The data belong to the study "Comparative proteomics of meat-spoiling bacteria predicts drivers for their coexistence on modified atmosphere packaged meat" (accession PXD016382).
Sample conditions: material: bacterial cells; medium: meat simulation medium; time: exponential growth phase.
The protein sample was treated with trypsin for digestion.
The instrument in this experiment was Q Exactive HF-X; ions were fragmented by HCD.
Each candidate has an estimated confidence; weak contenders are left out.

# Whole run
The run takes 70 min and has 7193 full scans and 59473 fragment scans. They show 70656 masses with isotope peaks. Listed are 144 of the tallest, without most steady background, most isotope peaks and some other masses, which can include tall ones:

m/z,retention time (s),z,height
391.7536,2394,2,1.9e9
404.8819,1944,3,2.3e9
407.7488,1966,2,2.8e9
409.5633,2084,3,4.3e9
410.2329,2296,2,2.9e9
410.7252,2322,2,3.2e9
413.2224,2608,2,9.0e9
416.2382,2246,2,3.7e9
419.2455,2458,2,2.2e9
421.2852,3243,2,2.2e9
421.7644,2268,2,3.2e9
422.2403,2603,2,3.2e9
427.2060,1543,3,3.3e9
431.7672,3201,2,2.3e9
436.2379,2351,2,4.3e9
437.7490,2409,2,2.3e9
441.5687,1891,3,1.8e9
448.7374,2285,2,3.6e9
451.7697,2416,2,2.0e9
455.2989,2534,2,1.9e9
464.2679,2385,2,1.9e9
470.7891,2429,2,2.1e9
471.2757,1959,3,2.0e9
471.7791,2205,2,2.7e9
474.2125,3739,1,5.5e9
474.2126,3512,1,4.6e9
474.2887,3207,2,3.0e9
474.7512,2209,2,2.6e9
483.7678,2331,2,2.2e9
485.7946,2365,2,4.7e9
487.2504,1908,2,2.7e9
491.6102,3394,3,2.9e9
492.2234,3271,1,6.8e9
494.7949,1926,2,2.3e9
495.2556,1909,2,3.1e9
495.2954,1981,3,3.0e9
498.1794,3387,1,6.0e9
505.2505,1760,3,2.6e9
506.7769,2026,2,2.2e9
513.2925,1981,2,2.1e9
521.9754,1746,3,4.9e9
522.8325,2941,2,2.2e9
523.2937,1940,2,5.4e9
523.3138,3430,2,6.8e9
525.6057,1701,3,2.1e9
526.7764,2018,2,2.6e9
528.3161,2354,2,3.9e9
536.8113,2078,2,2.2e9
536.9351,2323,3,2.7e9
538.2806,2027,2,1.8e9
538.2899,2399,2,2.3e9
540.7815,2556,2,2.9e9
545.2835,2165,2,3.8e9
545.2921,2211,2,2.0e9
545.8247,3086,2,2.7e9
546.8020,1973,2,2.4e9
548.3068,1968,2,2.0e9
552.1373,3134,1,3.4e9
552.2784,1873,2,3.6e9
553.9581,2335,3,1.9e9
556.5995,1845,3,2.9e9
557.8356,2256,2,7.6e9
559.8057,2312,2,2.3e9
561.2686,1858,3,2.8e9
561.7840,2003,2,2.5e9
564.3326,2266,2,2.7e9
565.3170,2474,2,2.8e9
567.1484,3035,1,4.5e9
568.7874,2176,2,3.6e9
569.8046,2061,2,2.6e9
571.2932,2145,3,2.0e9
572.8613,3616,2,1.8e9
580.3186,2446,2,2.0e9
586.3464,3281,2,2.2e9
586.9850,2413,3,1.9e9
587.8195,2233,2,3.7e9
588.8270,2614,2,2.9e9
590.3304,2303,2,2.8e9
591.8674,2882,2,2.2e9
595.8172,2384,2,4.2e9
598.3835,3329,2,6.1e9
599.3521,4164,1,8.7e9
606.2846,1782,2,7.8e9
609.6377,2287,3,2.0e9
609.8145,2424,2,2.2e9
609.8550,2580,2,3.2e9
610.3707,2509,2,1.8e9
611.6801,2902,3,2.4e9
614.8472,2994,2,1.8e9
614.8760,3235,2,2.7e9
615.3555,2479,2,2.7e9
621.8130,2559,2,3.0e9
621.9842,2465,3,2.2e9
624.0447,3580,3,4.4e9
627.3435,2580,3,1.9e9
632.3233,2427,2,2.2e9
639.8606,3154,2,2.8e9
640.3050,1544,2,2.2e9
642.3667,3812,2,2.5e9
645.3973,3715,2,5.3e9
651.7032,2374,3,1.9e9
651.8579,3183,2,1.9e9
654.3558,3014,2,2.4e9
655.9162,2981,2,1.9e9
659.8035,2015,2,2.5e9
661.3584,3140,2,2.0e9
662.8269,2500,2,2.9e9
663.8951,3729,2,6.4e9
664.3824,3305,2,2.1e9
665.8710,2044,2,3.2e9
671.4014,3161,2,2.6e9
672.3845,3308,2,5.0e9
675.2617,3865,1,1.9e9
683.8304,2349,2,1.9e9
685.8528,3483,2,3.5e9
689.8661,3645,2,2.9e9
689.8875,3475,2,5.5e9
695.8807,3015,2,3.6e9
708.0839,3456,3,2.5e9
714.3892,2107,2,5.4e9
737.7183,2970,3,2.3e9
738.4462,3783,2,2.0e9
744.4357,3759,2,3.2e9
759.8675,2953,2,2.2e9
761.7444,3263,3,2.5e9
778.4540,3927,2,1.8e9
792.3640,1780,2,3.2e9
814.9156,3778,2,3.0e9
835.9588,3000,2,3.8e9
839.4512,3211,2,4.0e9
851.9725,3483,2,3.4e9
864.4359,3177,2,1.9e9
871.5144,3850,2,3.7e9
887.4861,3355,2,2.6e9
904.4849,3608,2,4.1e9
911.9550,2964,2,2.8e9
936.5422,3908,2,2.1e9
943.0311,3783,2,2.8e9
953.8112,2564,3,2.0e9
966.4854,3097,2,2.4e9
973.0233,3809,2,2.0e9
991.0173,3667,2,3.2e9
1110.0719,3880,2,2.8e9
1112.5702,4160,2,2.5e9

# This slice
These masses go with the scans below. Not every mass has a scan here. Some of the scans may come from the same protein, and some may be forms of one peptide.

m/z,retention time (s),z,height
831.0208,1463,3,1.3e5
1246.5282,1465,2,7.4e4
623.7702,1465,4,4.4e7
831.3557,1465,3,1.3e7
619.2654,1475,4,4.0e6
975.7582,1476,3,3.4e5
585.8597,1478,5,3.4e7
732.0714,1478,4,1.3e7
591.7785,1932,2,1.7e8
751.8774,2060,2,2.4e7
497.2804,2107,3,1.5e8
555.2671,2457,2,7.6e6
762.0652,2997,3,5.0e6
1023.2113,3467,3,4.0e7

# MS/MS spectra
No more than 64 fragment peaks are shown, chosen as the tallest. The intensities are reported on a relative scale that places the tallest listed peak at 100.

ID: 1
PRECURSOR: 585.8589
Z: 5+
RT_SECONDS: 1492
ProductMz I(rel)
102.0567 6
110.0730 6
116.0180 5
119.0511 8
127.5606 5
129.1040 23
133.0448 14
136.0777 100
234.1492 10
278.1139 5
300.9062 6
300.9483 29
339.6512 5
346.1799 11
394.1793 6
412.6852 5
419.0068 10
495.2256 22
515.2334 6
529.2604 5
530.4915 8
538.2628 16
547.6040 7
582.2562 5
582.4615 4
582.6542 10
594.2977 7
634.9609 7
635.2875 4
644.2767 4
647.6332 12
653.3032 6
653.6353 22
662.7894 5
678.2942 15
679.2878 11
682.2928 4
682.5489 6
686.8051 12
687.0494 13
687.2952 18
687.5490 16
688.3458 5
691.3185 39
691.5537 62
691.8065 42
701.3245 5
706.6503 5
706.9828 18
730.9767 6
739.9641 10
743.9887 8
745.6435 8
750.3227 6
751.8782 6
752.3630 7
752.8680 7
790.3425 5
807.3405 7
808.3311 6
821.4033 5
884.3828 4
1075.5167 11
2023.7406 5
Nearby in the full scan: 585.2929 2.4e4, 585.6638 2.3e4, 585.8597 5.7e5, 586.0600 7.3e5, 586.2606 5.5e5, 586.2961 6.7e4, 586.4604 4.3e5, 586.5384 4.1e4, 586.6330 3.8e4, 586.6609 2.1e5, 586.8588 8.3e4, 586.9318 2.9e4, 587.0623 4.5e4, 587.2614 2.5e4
Possible sequences:
1) YNREDEC[+57.0215]GTC[+57.0215]HGN[+0.9840]GAKPGTEPVTC[+57.0215]SK (leaning)
2) YNREDEC[+57.0215]GTC[+57.0215]HGNGAKPGTEPVTC[+57.0215]SK at M+1 (doubtful)
Ion assignments (first sequence): 102.0567: imm E, 110.0730: imm H, 129.1040: y1-18, 133.0448: imm C(cam), 136.0777: imm Y, 234.1492: y2, 278.1139: b2, 339.6512: b5^2+, 346.1799: y6^2+, 394.1793: y3, 495.2256: y4, 529.2604: y10-18^2+, 538.2628: y10^2+, 547.6040: y16^3+, 582.2562: prec-18^5+, 582.4615: prec-17^5+, 594.2977: y5, 653.6353: y19^3+, 678.2942: b5, 706.9828: y20^3+, 745.6435: b20^3+, 752.3630: y15^2+, 752.8680: y15^2+ 13C, 807.3405: b6, 1075.5167: y10

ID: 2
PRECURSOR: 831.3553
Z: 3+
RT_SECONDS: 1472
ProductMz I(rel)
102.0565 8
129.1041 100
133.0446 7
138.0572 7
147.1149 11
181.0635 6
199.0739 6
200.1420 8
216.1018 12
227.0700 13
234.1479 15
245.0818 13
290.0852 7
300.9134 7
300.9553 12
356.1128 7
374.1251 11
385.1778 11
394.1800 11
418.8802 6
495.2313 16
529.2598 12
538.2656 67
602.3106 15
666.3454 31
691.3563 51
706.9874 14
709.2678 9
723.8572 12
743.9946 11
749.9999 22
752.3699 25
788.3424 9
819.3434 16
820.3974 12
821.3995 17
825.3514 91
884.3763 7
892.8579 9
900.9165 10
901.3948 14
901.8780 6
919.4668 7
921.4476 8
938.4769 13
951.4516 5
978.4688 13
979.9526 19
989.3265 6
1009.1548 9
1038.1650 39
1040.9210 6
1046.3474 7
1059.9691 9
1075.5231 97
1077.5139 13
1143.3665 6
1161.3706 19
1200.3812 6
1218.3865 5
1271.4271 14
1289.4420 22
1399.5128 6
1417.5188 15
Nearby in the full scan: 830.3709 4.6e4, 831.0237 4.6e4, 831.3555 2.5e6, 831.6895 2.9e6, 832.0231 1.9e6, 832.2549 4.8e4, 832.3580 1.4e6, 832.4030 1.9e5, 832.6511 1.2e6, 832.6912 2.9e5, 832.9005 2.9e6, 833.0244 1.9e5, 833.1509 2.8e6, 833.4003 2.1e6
Possible sequences:
1) EDEC[+57.0215]GTC[+57.0215]HGN[+0.9840]GAKPGTEPVTC[+57.0215]SK (confident)
Ion assignments: 102.0565: a1, 129.1041: y1-18, 133.0446: imm C(cam), 147.1149: y1, 200.1420: int AK, 227.0700: b2-18, 234.1479: y2, 245.0818: b2, 290.0852: int EC[+57.0215], 356.1128: b3-18, 374.1251: b3, 385.1778: int PGTE, 394.1800: y3, 495.2313: y4, 529.2598: y10-18^2+, 538.2656: y10^2+, 602.3106: y11^2+, 666.3454: y13^2+, 691.3563: y6, 709.2678: b13^2+, 723.8572: y14^2+, 749.9999: y21^3+, 752.3699: y15^2+, 788.3424: y22^3+, 820.3974: y7, 825.3514: prec-18^3+, 900.9165: y17^2+, 921.4476: y8, 978.4688: y9, 979.9526: y19^2+, 989.3265: b8, 1046.3474: b9, 1059.9691: y20^2+, 1075.5231: y10, 1143.3665: b10-18, 1161.3706: b10, 1200.3812: b11-18, 1218.3865: b11, 1271.4271: b12-18, 1289.4420: b12, 1399.5128: b13-18, 1417.5188: b13

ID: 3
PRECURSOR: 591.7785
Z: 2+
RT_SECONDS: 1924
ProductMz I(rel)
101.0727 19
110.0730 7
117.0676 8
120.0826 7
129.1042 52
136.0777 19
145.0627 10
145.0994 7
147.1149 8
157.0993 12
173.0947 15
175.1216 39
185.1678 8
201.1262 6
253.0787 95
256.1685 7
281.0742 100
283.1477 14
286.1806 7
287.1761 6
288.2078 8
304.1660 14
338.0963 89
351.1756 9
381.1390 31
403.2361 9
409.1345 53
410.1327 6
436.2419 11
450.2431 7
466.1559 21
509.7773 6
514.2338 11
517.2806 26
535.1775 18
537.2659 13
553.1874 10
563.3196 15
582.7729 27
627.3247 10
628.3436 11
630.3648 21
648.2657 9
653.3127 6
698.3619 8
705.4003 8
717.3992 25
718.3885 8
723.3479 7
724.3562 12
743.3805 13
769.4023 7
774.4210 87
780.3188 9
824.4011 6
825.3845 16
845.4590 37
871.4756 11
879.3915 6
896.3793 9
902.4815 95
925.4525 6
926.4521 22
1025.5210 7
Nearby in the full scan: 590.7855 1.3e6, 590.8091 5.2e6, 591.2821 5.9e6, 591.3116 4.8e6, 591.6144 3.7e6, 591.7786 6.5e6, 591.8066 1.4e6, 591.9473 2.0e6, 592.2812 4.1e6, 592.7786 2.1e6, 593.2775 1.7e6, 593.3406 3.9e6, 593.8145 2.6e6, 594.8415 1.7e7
Possible sequences:
1) C[+39.9949]HGAGSINVER (leaning)
Ion assignments: 110.0730: imm H, 117.0676: int GS-28, 145.0627: int GS, 175.1216: y1, 201.1262: int SI, 253.0787: a2, 281.0742: b2, 304.1660: y2, 338.0963: b3, 381.1390: a4, 403.2361: y3, 409.1345: b4, 466.1559: b5, 517.2806: y4, 535.1775: b6-18, 553.1874: b6, 582.7729: prec-18^2+, 630.3648: y5, 648.2657: b7-18, 717.3992: y6, 774.4210: y7, 780.3188: b8, 845.4590: y8, 879.3915: b9, 902.4815: y9

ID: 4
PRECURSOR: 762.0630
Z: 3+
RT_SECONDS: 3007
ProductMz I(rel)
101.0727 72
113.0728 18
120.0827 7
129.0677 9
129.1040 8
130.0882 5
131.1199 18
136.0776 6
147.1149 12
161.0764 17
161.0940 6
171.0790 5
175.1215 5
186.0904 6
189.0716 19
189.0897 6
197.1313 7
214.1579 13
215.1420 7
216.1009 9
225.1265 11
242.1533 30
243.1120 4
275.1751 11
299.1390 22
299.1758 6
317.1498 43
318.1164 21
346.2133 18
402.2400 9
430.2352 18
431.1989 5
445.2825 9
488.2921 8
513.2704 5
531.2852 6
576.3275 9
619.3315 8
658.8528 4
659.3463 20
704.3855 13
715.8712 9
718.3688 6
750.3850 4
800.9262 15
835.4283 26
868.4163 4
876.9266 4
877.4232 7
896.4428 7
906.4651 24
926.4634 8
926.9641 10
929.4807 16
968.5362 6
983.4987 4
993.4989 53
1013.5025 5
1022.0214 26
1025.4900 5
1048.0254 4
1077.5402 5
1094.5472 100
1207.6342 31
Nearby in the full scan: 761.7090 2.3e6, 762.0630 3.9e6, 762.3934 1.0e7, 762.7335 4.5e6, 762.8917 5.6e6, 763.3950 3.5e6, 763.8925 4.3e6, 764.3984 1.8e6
Possible sequences:
1) LQGQGEAGINGGPHGDLYVVFR (fairly confident)
Ion assignments: 101.0727: imm Q, 120.0827: imm F, 136.0776: imm Y, 175.1215: y1, 214.1579: a2, 225.1265: b2-17, 242.1533: b2, 243.1120: int GQG, 299.1758: b3, 658.8528: y12^2+, 715.8712: y13^2+, 800.9262: y15^2+, 929.4807: y18^2+, 968.5362: y8, 993.4989: y19^2+, 1013.5025: y20-17^2+, 1022.0214: y20^2+, 1077.5402: y21-17^2+
Likely co-fragmented peptide: TSQITSAMQMVAGAK (2+), giving 147.1149: y1, 189.0897: b2, 275.1751: y3, 317.1498: b3, 346.2133: y4, 430.2352: b4, 445.2825: y5, 531.2852: b5, 576.3275: y6, 704.3855: y7, 835.4283: y8, 906.4651: y9, 1094.5472: y11, 1207.6342: y12

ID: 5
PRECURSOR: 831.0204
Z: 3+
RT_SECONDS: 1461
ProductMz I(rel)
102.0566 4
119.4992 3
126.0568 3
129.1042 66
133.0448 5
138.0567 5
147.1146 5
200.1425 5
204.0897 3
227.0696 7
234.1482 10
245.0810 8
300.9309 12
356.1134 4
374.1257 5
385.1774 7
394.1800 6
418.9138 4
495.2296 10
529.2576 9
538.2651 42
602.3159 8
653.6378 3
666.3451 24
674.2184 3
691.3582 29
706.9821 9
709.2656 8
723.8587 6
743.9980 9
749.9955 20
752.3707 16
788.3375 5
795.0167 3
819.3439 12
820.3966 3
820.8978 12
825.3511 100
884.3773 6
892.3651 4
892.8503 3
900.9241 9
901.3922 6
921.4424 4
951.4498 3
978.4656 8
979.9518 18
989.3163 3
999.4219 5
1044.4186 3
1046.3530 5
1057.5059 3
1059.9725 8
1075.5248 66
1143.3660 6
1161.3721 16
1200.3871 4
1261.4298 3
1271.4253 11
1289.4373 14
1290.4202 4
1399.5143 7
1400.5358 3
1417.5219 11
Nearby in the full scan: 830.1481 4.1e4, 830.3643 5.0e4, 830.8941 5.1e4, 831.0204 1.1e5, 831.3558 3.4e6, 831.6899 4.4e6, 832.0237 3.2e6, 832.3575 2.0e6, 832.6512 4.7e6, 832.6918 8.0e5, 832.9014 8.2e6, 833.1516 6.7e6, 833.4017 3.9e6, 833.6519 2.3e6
Against scan 2, the neutral mass is about 1.00 Da lighter. The peaks in common include that scan's y6, y7, y8, y9, y10, y10^2+, y11^2+ and y13^2+.
Possible sequences:
1) EDEC[+57.0215]GTC[+57.0215]HGNGAKPGTEPVTC[+57.0215]SK (fairly confident)
Ion assignments: 102.0566: a1, 129.1042: y1-18, 133.0448: imm C(cam), 147.1146: y1, 200.1425: int AK, 227.0696: b2-18, 234.1482: y2, 245.0810: b2, 356.1134: b3-18, 374.1257: b3, 385.1774: int PGTE, 394.1800: y3, 495.2296: y4, 529.2576: y10-18^2+, 538.2651: y10^2+, 602.3159: y11^2+, 666.3451: y13^2+, 674.2184: b6-18, 691.3582: y6, 820.3966: y7, 825.3511: prec-17^3+, 921.4424: y8, 978.4656: y9, 989.3163: b8, 1046.3530: b9, 1057.5059: y10-18, 1075.5248: y10, 1143.3660: b10-17, 1200.3871: b11-17, 1271.4253: b12-17, 1399.5143: b13-17

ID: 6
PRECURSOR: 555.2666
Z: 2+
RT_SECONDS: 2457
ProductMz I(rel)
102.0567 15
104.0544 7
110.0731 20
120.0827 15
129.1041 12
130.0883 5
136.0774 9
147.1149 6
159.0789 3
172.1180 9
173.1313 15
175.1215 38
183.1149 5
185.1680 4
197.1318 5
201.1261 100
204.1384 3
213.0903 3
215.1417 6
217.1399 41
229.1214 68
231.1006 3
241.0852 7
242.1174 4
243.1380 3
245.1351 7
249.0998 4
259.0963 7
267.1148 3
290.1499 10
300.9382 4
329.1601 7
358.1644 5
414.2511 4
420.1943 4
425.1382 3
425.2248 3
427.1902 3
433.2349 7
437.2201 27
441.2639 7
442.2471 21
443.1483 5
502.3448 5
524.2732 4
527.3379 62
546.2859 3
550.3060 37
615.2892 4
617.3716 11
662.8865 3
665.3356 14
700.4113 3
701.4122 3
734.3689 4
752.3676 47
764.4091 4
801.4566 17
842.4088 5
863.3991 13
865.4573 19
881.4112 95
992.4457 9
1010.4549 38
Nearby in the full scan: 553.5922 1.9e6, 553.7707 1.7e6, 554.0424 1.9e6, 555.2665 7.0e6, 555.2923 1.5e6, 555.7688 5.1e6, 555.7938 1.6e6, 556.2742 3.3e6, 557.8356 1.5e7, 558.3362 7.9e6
Possible sequences:
1) VEESDLFDR (confident)
Ion assignments: 102.0567: imm E, 120.0827: imm F, 175.1215: y1, 201.1261: a2, 229.1214: b2, 231.1006: int EE-28, 241.0852: int EE-18, 259.0963: int EE, 290.1499: y2, 358.1644: b3, 420.1943: y3-17, 427.1902: b4-18, 437.2201: y3, 550.3060: y4, 665.3356: y5, 752.3676: y6, 863.3991: y7-18, 881.4112: y7, 992.4457: y8-18, 1010.4549: y8

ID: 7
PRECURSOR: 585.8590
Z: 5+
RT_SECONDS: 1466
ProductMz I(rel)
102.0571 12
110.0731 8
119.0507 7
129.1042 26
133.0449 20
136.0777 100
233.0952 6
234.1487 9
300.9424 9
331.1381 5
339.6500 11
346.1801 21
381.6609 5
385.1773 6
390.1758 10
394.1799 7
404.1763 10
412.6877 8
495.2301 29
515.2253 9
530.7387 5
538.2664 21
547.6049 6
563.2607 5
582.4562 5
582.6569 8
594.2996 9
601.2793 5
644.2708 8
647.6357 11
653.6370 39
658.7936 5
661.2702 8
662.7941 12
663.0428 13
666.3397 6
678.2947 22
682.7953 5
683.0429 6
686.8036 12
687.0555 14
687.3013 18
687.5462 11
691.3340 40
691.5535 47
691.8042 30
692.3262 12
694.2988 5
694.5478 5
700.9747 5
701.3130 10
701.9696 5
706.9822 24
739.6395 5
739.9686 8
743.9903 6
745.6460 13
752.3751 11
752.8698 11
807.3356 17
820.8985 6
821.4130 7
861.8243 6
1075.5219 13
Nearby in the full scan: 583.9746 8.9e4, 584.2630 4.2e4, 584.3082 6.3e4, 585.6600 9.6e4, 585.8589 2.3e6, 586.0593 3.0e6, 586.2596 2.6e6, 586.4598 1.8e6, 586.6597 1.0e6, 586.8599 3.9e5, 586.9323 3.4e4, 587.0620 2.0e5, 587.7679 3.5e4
Compared with scan 2, the neutral mass is about 433.21 Da heavier. Shared peaks include scan 2's y2, y3, y4, y10, y10^2+, y13^2+ and y15^2+. Shifted by that mass: scan 2's b2 to 678.2947 (b5 here), b3 to 807.3356 (b6 here).
Possible sequences:
1) YNREDEC[+57.0215]GTC[+57.0215]HGN[+0.9840]GAKPGTEPVTC[+57.0215]SK (fairly confident)
Ion assignments: 102.0571: imm E, 110.0731: imm H, 129.1042: y1-18, 133.0449: imm C(cam), 136.0777: imm Y, 234.1487: y2, 331.1381: b5-17^2+, 339.6500: b5^2+, 346.1801: y6^2+, 385.1773: int PGTE, 394.1799: y3, 404.1763: b6^2+, 495.2301: y4, 515.2253: int NRED, 538.2664: y10^2+, 547.6049: y16^3+, 563.2607: b4, 582.4562: prec-17^5+, 582.6569: prec-17^5+ 13C, 594.2996: y5, 653.6370: y19^3+, 661.2702: b5-17, 666.3397: y13^2+, 678.2947: b5, 706.9822: y20^3+, 745.6460: b20^3+, 752.3751: y15^2+, 752.8698: y15^2+ 13C, 807.3356: b6, 820.8985: y16^2+, 861.8243: b15^2+, 1075.5219: y10

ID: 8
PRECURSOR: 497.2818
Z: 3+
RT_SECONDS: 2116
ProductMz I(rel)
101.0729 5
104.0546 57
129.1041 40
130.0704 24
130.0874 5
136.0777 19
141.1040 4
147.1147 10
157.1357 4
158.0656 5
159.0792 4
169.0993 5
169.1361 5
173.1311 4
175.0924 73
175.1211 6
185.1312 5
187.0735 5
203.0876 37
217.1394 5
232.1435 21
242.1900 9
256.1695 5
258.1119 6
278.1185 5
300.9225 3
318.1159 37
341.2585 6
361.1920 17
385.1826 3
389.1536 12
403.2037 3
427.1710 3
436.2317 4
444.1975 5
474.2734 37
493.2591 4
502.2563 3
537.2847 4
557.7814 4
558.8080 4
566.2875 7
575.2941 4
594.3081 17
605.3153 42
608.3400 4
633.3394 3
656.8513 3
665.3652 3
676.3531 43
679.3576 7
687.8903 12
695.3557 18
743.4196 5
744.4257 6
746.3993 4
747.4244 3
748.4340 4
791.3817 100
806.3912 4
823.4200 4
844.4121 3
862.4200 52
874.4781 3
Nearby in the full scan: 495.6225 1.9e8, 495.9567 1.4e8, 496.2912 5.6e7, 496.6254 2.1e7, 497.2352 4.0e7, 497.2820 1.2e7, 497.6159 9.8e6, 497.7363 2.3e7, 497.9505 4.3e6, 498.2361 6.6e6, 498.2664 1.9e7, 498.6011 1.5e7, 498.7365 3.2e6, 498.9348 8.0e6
Possible sequences:
1) LKVPAGTQTGTNFR (fairly confident)
Ion assignments: 101.0729: imm Q, 175.1211: y1, 242.1900: b2, 341.2585: b3, 403.2037: y7-18^2+, 436.2317: y3, 537.2847: y4, 566.2875: y11-18^2+, 575.2941: y11^2+, 594.3081: y5, 695.3557: y6, 806.3912: y7-17, 823.4200: y7
Likely co-fragmented peptide: MADAMIEGR (2+), giving 203.0876: b2, 232.1435: y2, 318.1159: b3, 389.1536: b4, 474.2734: y4, 605.3153: y5, 676.3531: y6, 791.3817: y7, 862.4200: y8

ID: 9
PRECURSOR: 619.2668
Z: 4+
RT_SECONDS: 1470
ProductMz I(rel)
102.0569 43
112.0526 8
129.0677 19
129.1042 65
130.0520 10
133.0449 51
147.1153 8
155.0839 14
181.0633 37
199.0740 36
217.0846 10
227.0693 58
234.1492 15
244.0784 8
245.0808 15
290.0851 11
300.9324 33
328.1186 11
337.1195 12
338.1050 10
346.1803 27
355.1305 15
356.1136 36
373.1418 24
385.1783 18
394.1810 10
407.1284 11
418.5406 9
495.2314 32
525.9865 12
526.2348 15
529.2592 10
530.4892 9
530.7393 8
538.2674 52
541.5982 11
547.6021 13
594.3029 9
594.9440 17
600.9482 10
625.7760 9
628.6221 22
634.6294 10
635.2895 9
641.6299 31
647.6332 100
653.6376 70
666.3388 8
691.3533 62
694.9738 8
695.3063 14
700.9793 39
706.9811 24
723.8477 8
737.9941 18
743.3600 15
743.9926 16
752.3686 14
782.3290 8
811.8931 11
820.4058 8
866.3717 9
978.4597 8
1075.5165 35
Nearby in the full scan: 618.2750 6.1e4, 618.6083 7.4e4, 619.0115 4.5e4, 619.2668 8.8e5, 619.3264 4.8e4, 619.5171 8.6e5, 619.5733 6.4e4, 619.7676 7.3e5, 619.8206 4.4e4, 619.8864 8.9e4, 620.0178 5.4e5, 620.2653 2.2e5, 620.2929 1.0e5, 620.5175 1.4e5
Against scan 5, this peptide measures about 17.00 Da lighter. The peaks in common include scan 5's y3, y4, y6, y7, y9, y10, y10^2+ and y13^2+.
Possible sequences:
1) EDEC[+57.0215]GTC[+57.0215]HGN[-17.0265]GAKPGTEPVTC[+57.0215]SK (leaning)
Ion assignments: 102.0569: a1, 129.0677: int GA, 129.1042: y1-18, 133.0449: imm C(cam), 147.1153: y1, 155.0839: int PG, 217.0846: a2, 227.0693: b2-18, 234.1492: y2, 245.0808: b2, 290.0851: int EC[+57.0215], 346.1803: y6^2+, 356.1136: b3-18, 385.1783: int PGTE, 394.1810: y3, 495.2314: y4, 525.9865: y20^4+, 526.2348: y20^4+ 13C, 529.2592: y10-18^2+, 538.2674: y10^2+, 541.5982: y16^3+, 594.3029: y5, 594.9440: y17^3+, 628.6221: y18^3+, 647.6332: y19^3+, 666.3388: y13^2+, 691.3533: y6, 700.9793: y20^3+, 743.3600: y15^2+, 743.9926: y21^3+, 782.3290: y22^3+, 811.8931: y16^2+, 820.4058: y7, 978.4597: y9, 1075.5165: y10

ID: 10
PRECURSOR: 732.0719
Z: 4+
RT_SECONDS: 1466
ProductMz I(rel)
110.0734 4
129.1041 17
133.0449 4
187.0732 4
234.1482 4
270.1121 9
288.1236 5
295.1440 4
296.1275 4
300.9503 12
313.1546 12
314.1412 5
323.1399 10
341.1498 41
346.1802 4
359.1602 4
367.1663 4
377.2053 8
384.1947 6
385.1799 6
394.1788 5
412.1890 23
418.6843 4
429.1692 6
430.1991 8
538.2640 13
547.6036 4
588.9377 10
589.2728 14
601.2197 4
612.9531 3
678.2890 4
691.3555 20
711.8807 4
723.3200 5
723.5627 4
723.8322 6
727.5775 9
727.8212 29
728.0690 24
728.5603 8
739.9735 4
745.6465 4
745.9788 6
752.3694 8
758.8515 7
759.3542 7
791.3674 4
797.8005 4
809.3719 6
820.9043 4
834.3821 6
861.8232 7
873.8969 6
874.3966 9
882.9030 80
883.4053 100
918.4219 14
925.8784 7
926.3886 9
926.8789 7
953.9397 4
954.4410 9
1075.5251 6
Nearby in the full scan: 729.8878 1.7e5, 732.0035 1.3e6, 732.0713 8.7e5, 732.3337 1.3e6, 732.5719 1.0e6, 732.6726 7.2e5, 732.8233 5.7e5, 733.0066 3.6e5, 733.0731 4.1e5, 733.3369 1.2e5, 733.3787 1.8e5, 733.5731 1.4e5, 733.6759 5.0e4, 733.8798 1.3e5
Same neutral mass as scan 7, in a different charge state and at about the same time. Shared peaks include scan 7's y2, y3, y6^2+, y10, y10^2+, y15^2+, y16^2+ and y16^3+.
Possible sequences:
1) YNREDEC[+57.0215]GTC[+57.0215]HGN[+0.9840]GAKPGTEPVTC[+57.0215]SK (fairly confident)
Ion assignments: 110.0734: imm H, 129.1041: y1-18, 133.0449: imm C(cam), 234.1482: y2, 346.1802: y6^2+, 394.1788: y3, 538.2640: y10^2+, 547.6036: y16^3+, 678.2890: b5, 691.3555: y6, 727.5775: prec-18^4+, 727.8212: prec-17^4+, 728.0690: prec-17^4+ 13C, 745.6465: b20^3+, 745.9788: b20^3+ 13C, 752.3694: y15^2+, 797.8005: b13^2+, 820.9043: y16^2+, 861.8232: b15^2+, 883.4053: y24^3+, 925.8784: b16^2+, 1075.5251: y10

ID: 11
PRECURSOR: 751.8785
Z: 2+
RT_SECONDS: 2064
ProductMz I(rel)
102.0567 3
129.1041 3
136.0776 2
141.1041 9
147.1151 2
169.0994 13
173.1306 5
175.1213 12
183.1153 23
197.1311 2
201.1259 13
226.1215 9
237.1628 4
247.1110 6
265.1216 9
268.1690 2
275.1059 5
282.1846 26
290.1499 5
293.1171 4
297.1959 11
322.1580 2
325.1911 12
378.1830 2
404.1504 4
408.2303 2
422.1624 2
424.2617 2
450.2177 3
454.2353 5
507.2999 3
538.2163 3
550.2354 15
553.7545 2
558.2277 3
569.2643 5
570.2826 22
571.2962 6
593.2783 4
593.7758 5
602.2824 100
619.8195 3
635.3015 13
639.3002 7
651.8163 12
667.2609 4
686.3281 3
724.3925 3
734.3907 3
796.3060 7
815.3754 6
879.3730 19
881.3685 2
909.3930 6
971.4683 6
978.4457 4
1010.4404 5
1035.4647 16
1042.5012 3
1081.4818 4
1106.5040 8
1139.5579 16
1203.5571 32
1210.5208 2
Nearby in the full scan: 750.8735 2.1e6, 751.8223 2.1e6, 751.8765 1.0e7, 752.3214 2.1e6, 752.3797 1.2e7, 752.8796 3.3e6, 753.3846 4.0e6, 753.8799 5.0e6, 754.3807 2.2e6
Possible sequences:
1) VTVPAGVEDGQQM[+15.9949]R (confident)
Ion assignments: 102.0567: imm E, 141.1041: int PA-28, 169.0994: int PA, 173.1306: a2, 175.1213: y1, 183.1153: b2-18, 197.1311: int VP, 201.1259: b2, 226.1215: int PAG, 268.1690: int VPA, 282.1846: b3-18, 322.1580: y2, 325.1911: int VPAG, 450.2177: y3, 454.2353: int PAGVE, 507.2999: b6-18, 553.7545: y10^2+, 569.2643: int PAGVED, 570.2826: y11-64^2+, 593.2783: y11-18^2+, 593.7758: y11-18^2+ 13C, 602.2824: y11^2+, 619.8195: y12-64^2+, 635.3015: y5, 651.8163: y12^2+, 686.3281: y6-64, 815.3754: y7-64, 879.3730: y7, 971.4683: y9-64, 978.4457: y8, 1035.4647: y9, 1042.5012: y10-64, 1106.5040: y10, 1139.5579: y11-64, 1203.5571: y11

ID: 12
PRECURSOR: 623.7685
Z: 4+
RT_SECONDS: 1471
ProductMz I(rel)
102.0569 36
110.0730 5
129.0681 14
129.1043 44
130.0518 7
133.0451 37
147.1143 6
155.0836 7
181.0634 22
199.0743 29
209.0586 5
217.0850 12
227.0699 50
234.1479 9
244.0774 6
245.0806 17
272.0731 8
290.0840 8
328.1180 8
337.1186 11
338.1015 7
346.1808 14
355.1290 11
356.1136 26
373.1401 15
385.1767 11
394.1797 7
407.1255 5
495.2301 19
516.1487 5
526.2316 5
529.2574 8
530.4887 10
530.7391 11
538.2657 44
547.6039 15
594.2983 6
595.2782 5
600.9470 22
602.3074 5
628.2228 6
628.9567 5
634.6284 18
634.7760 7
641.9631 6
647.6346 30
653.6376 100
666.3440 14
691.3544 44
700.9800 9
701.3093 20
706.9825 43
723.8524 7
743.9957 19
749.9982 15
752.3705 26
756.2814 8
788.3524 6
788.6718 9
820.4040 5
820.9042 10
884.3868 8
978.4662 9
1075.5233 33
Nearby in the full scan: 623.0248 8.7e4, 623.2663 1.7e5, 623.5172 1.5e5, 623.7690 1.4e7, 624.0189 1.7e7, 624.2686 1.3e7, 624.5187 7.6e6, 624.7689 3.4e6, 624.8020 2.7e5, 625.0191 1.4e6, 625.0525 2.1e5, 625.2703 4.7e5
The same neutral mass as scan 2, at another charge and at about the same time. Shared peaks include scan 2's y9, y10, y10^2+, y11^2+, y13^2+, y14^2+, y15^2+ and y21^3+.
Possible sequences:
1) EDEC[+57.0215]GTC[+57.0215]HGN[+0.9840]GAKPGTEPVTC[+57.0215]SK (confident)
Ion assignments: 102.0569: a1, 110.0730: imm H, 129.0681: int GA, 129.1043: y1-18, 133.0451: imm C(cam), 147.1143: y1, 155.0836: int PG, 217.0850: a2, 227.0699: b2-18, 234.1479: y2, 245.0806: b2, 272.0731: int EC[+57.0215]-18, 290.0840: int EC[+57.0215], 346.1808: y6^2+, 356.1136: b3-18, 385.1767: int PGTE, 394.1797: y3, 495.2301: y4, 516.1487: b4-18, 529.2574: y10-18^2+, 530.4887: y20^4+, 530.7391: y20^4+ 13C, 538.2657: y10^2+, 547.6039: y16^3+, 594.2983: y5, 600.9470: y17^3+, 602.3074: y11^2+, 634.6284: y18^3+, 653.6376: y19^3+, 666.3440: y13^2+, 691.3544: y6, 706.9825: y20^3+, 723.8524: y14^2+, 749.9982: y21^3+, 752.3705: y15^2+, 820.4040: y7, 820.9042: y16^2+, 978.4662: y9, 1075.5233: y10

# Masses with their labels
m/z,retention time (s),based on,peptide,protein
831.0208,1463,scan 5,EDEC[+57.0215]GTC[+57.0215]HGNGAKPGTEPVTC[+57.0215]SK,dnaJ
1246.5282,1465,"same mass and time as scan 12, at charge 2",EDEC[+57.0215]GTC[+57.0215]HGN[+0.9840]GAKPGTEPVTC[+57.0215]SK,dnaJ
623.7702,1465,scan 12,EDEC[+57.0215]GTC[+57.0215]HGN[+0.9840]GAKPGTEPVTC[+57.0215]SK,dnaJ
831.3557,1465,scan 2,EDEC[+57.0215]GTC[+57.0215]HGN[+0.9840]GAKPGTEPVTC[+57.0215]SK,dnaJ
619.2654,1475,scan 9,EDEC[+57.0215]GTC[+57.0215]HGN[-17.0265]GAKPGTEPVTC[+57.0215]SK (uncertain),"dnaJ, if the peptide is right"
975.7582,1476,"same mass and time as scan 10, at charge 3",YNREDEC[+57.0215]GTC[+57.0215]HGN[+0.9840]GAKPGTEPVTC[+57.0215]SK,dnaJ
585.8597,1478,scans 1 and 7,YNREDEC[+57.0215]GTC[+57.0215]HGN[+0.9840]GAKPGTEPVTC[+57.0215]SK,dnaJ
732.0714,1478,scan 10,YNREDEC[+57.0215]GTC[+57.0215]HGN[+0.9840]GAKPGTEPVTC[+57.0215]SK,dnaJ
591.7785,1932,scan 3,C[+39.9949]HGAGSINVER (uncertain),"dnaJ, if the peptide is right"
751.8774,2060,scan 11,VTVPAGVEDGQQM[+15.9949]R,dnaJ
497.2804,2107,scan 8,LKVPAGTQTGTNFR,dnaJ
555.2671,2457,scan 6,VEESDLFDR,dnaJ
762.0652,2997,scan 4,LQGQGEAGINGGPHGDLYVVFR,dnaJ
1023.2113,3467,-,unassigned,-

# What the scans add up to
- Scans 2, 4, 5, 6, 7, 8, 10, 11 and 12: 6 peptides of Chaperone protein DnaJ (dnaJ, A0A2R7ZZS2). These scans cover residues 149-174, 229-273 and 306-319 of its 391 residues. Scans 1, 3 and 9 may belong here too.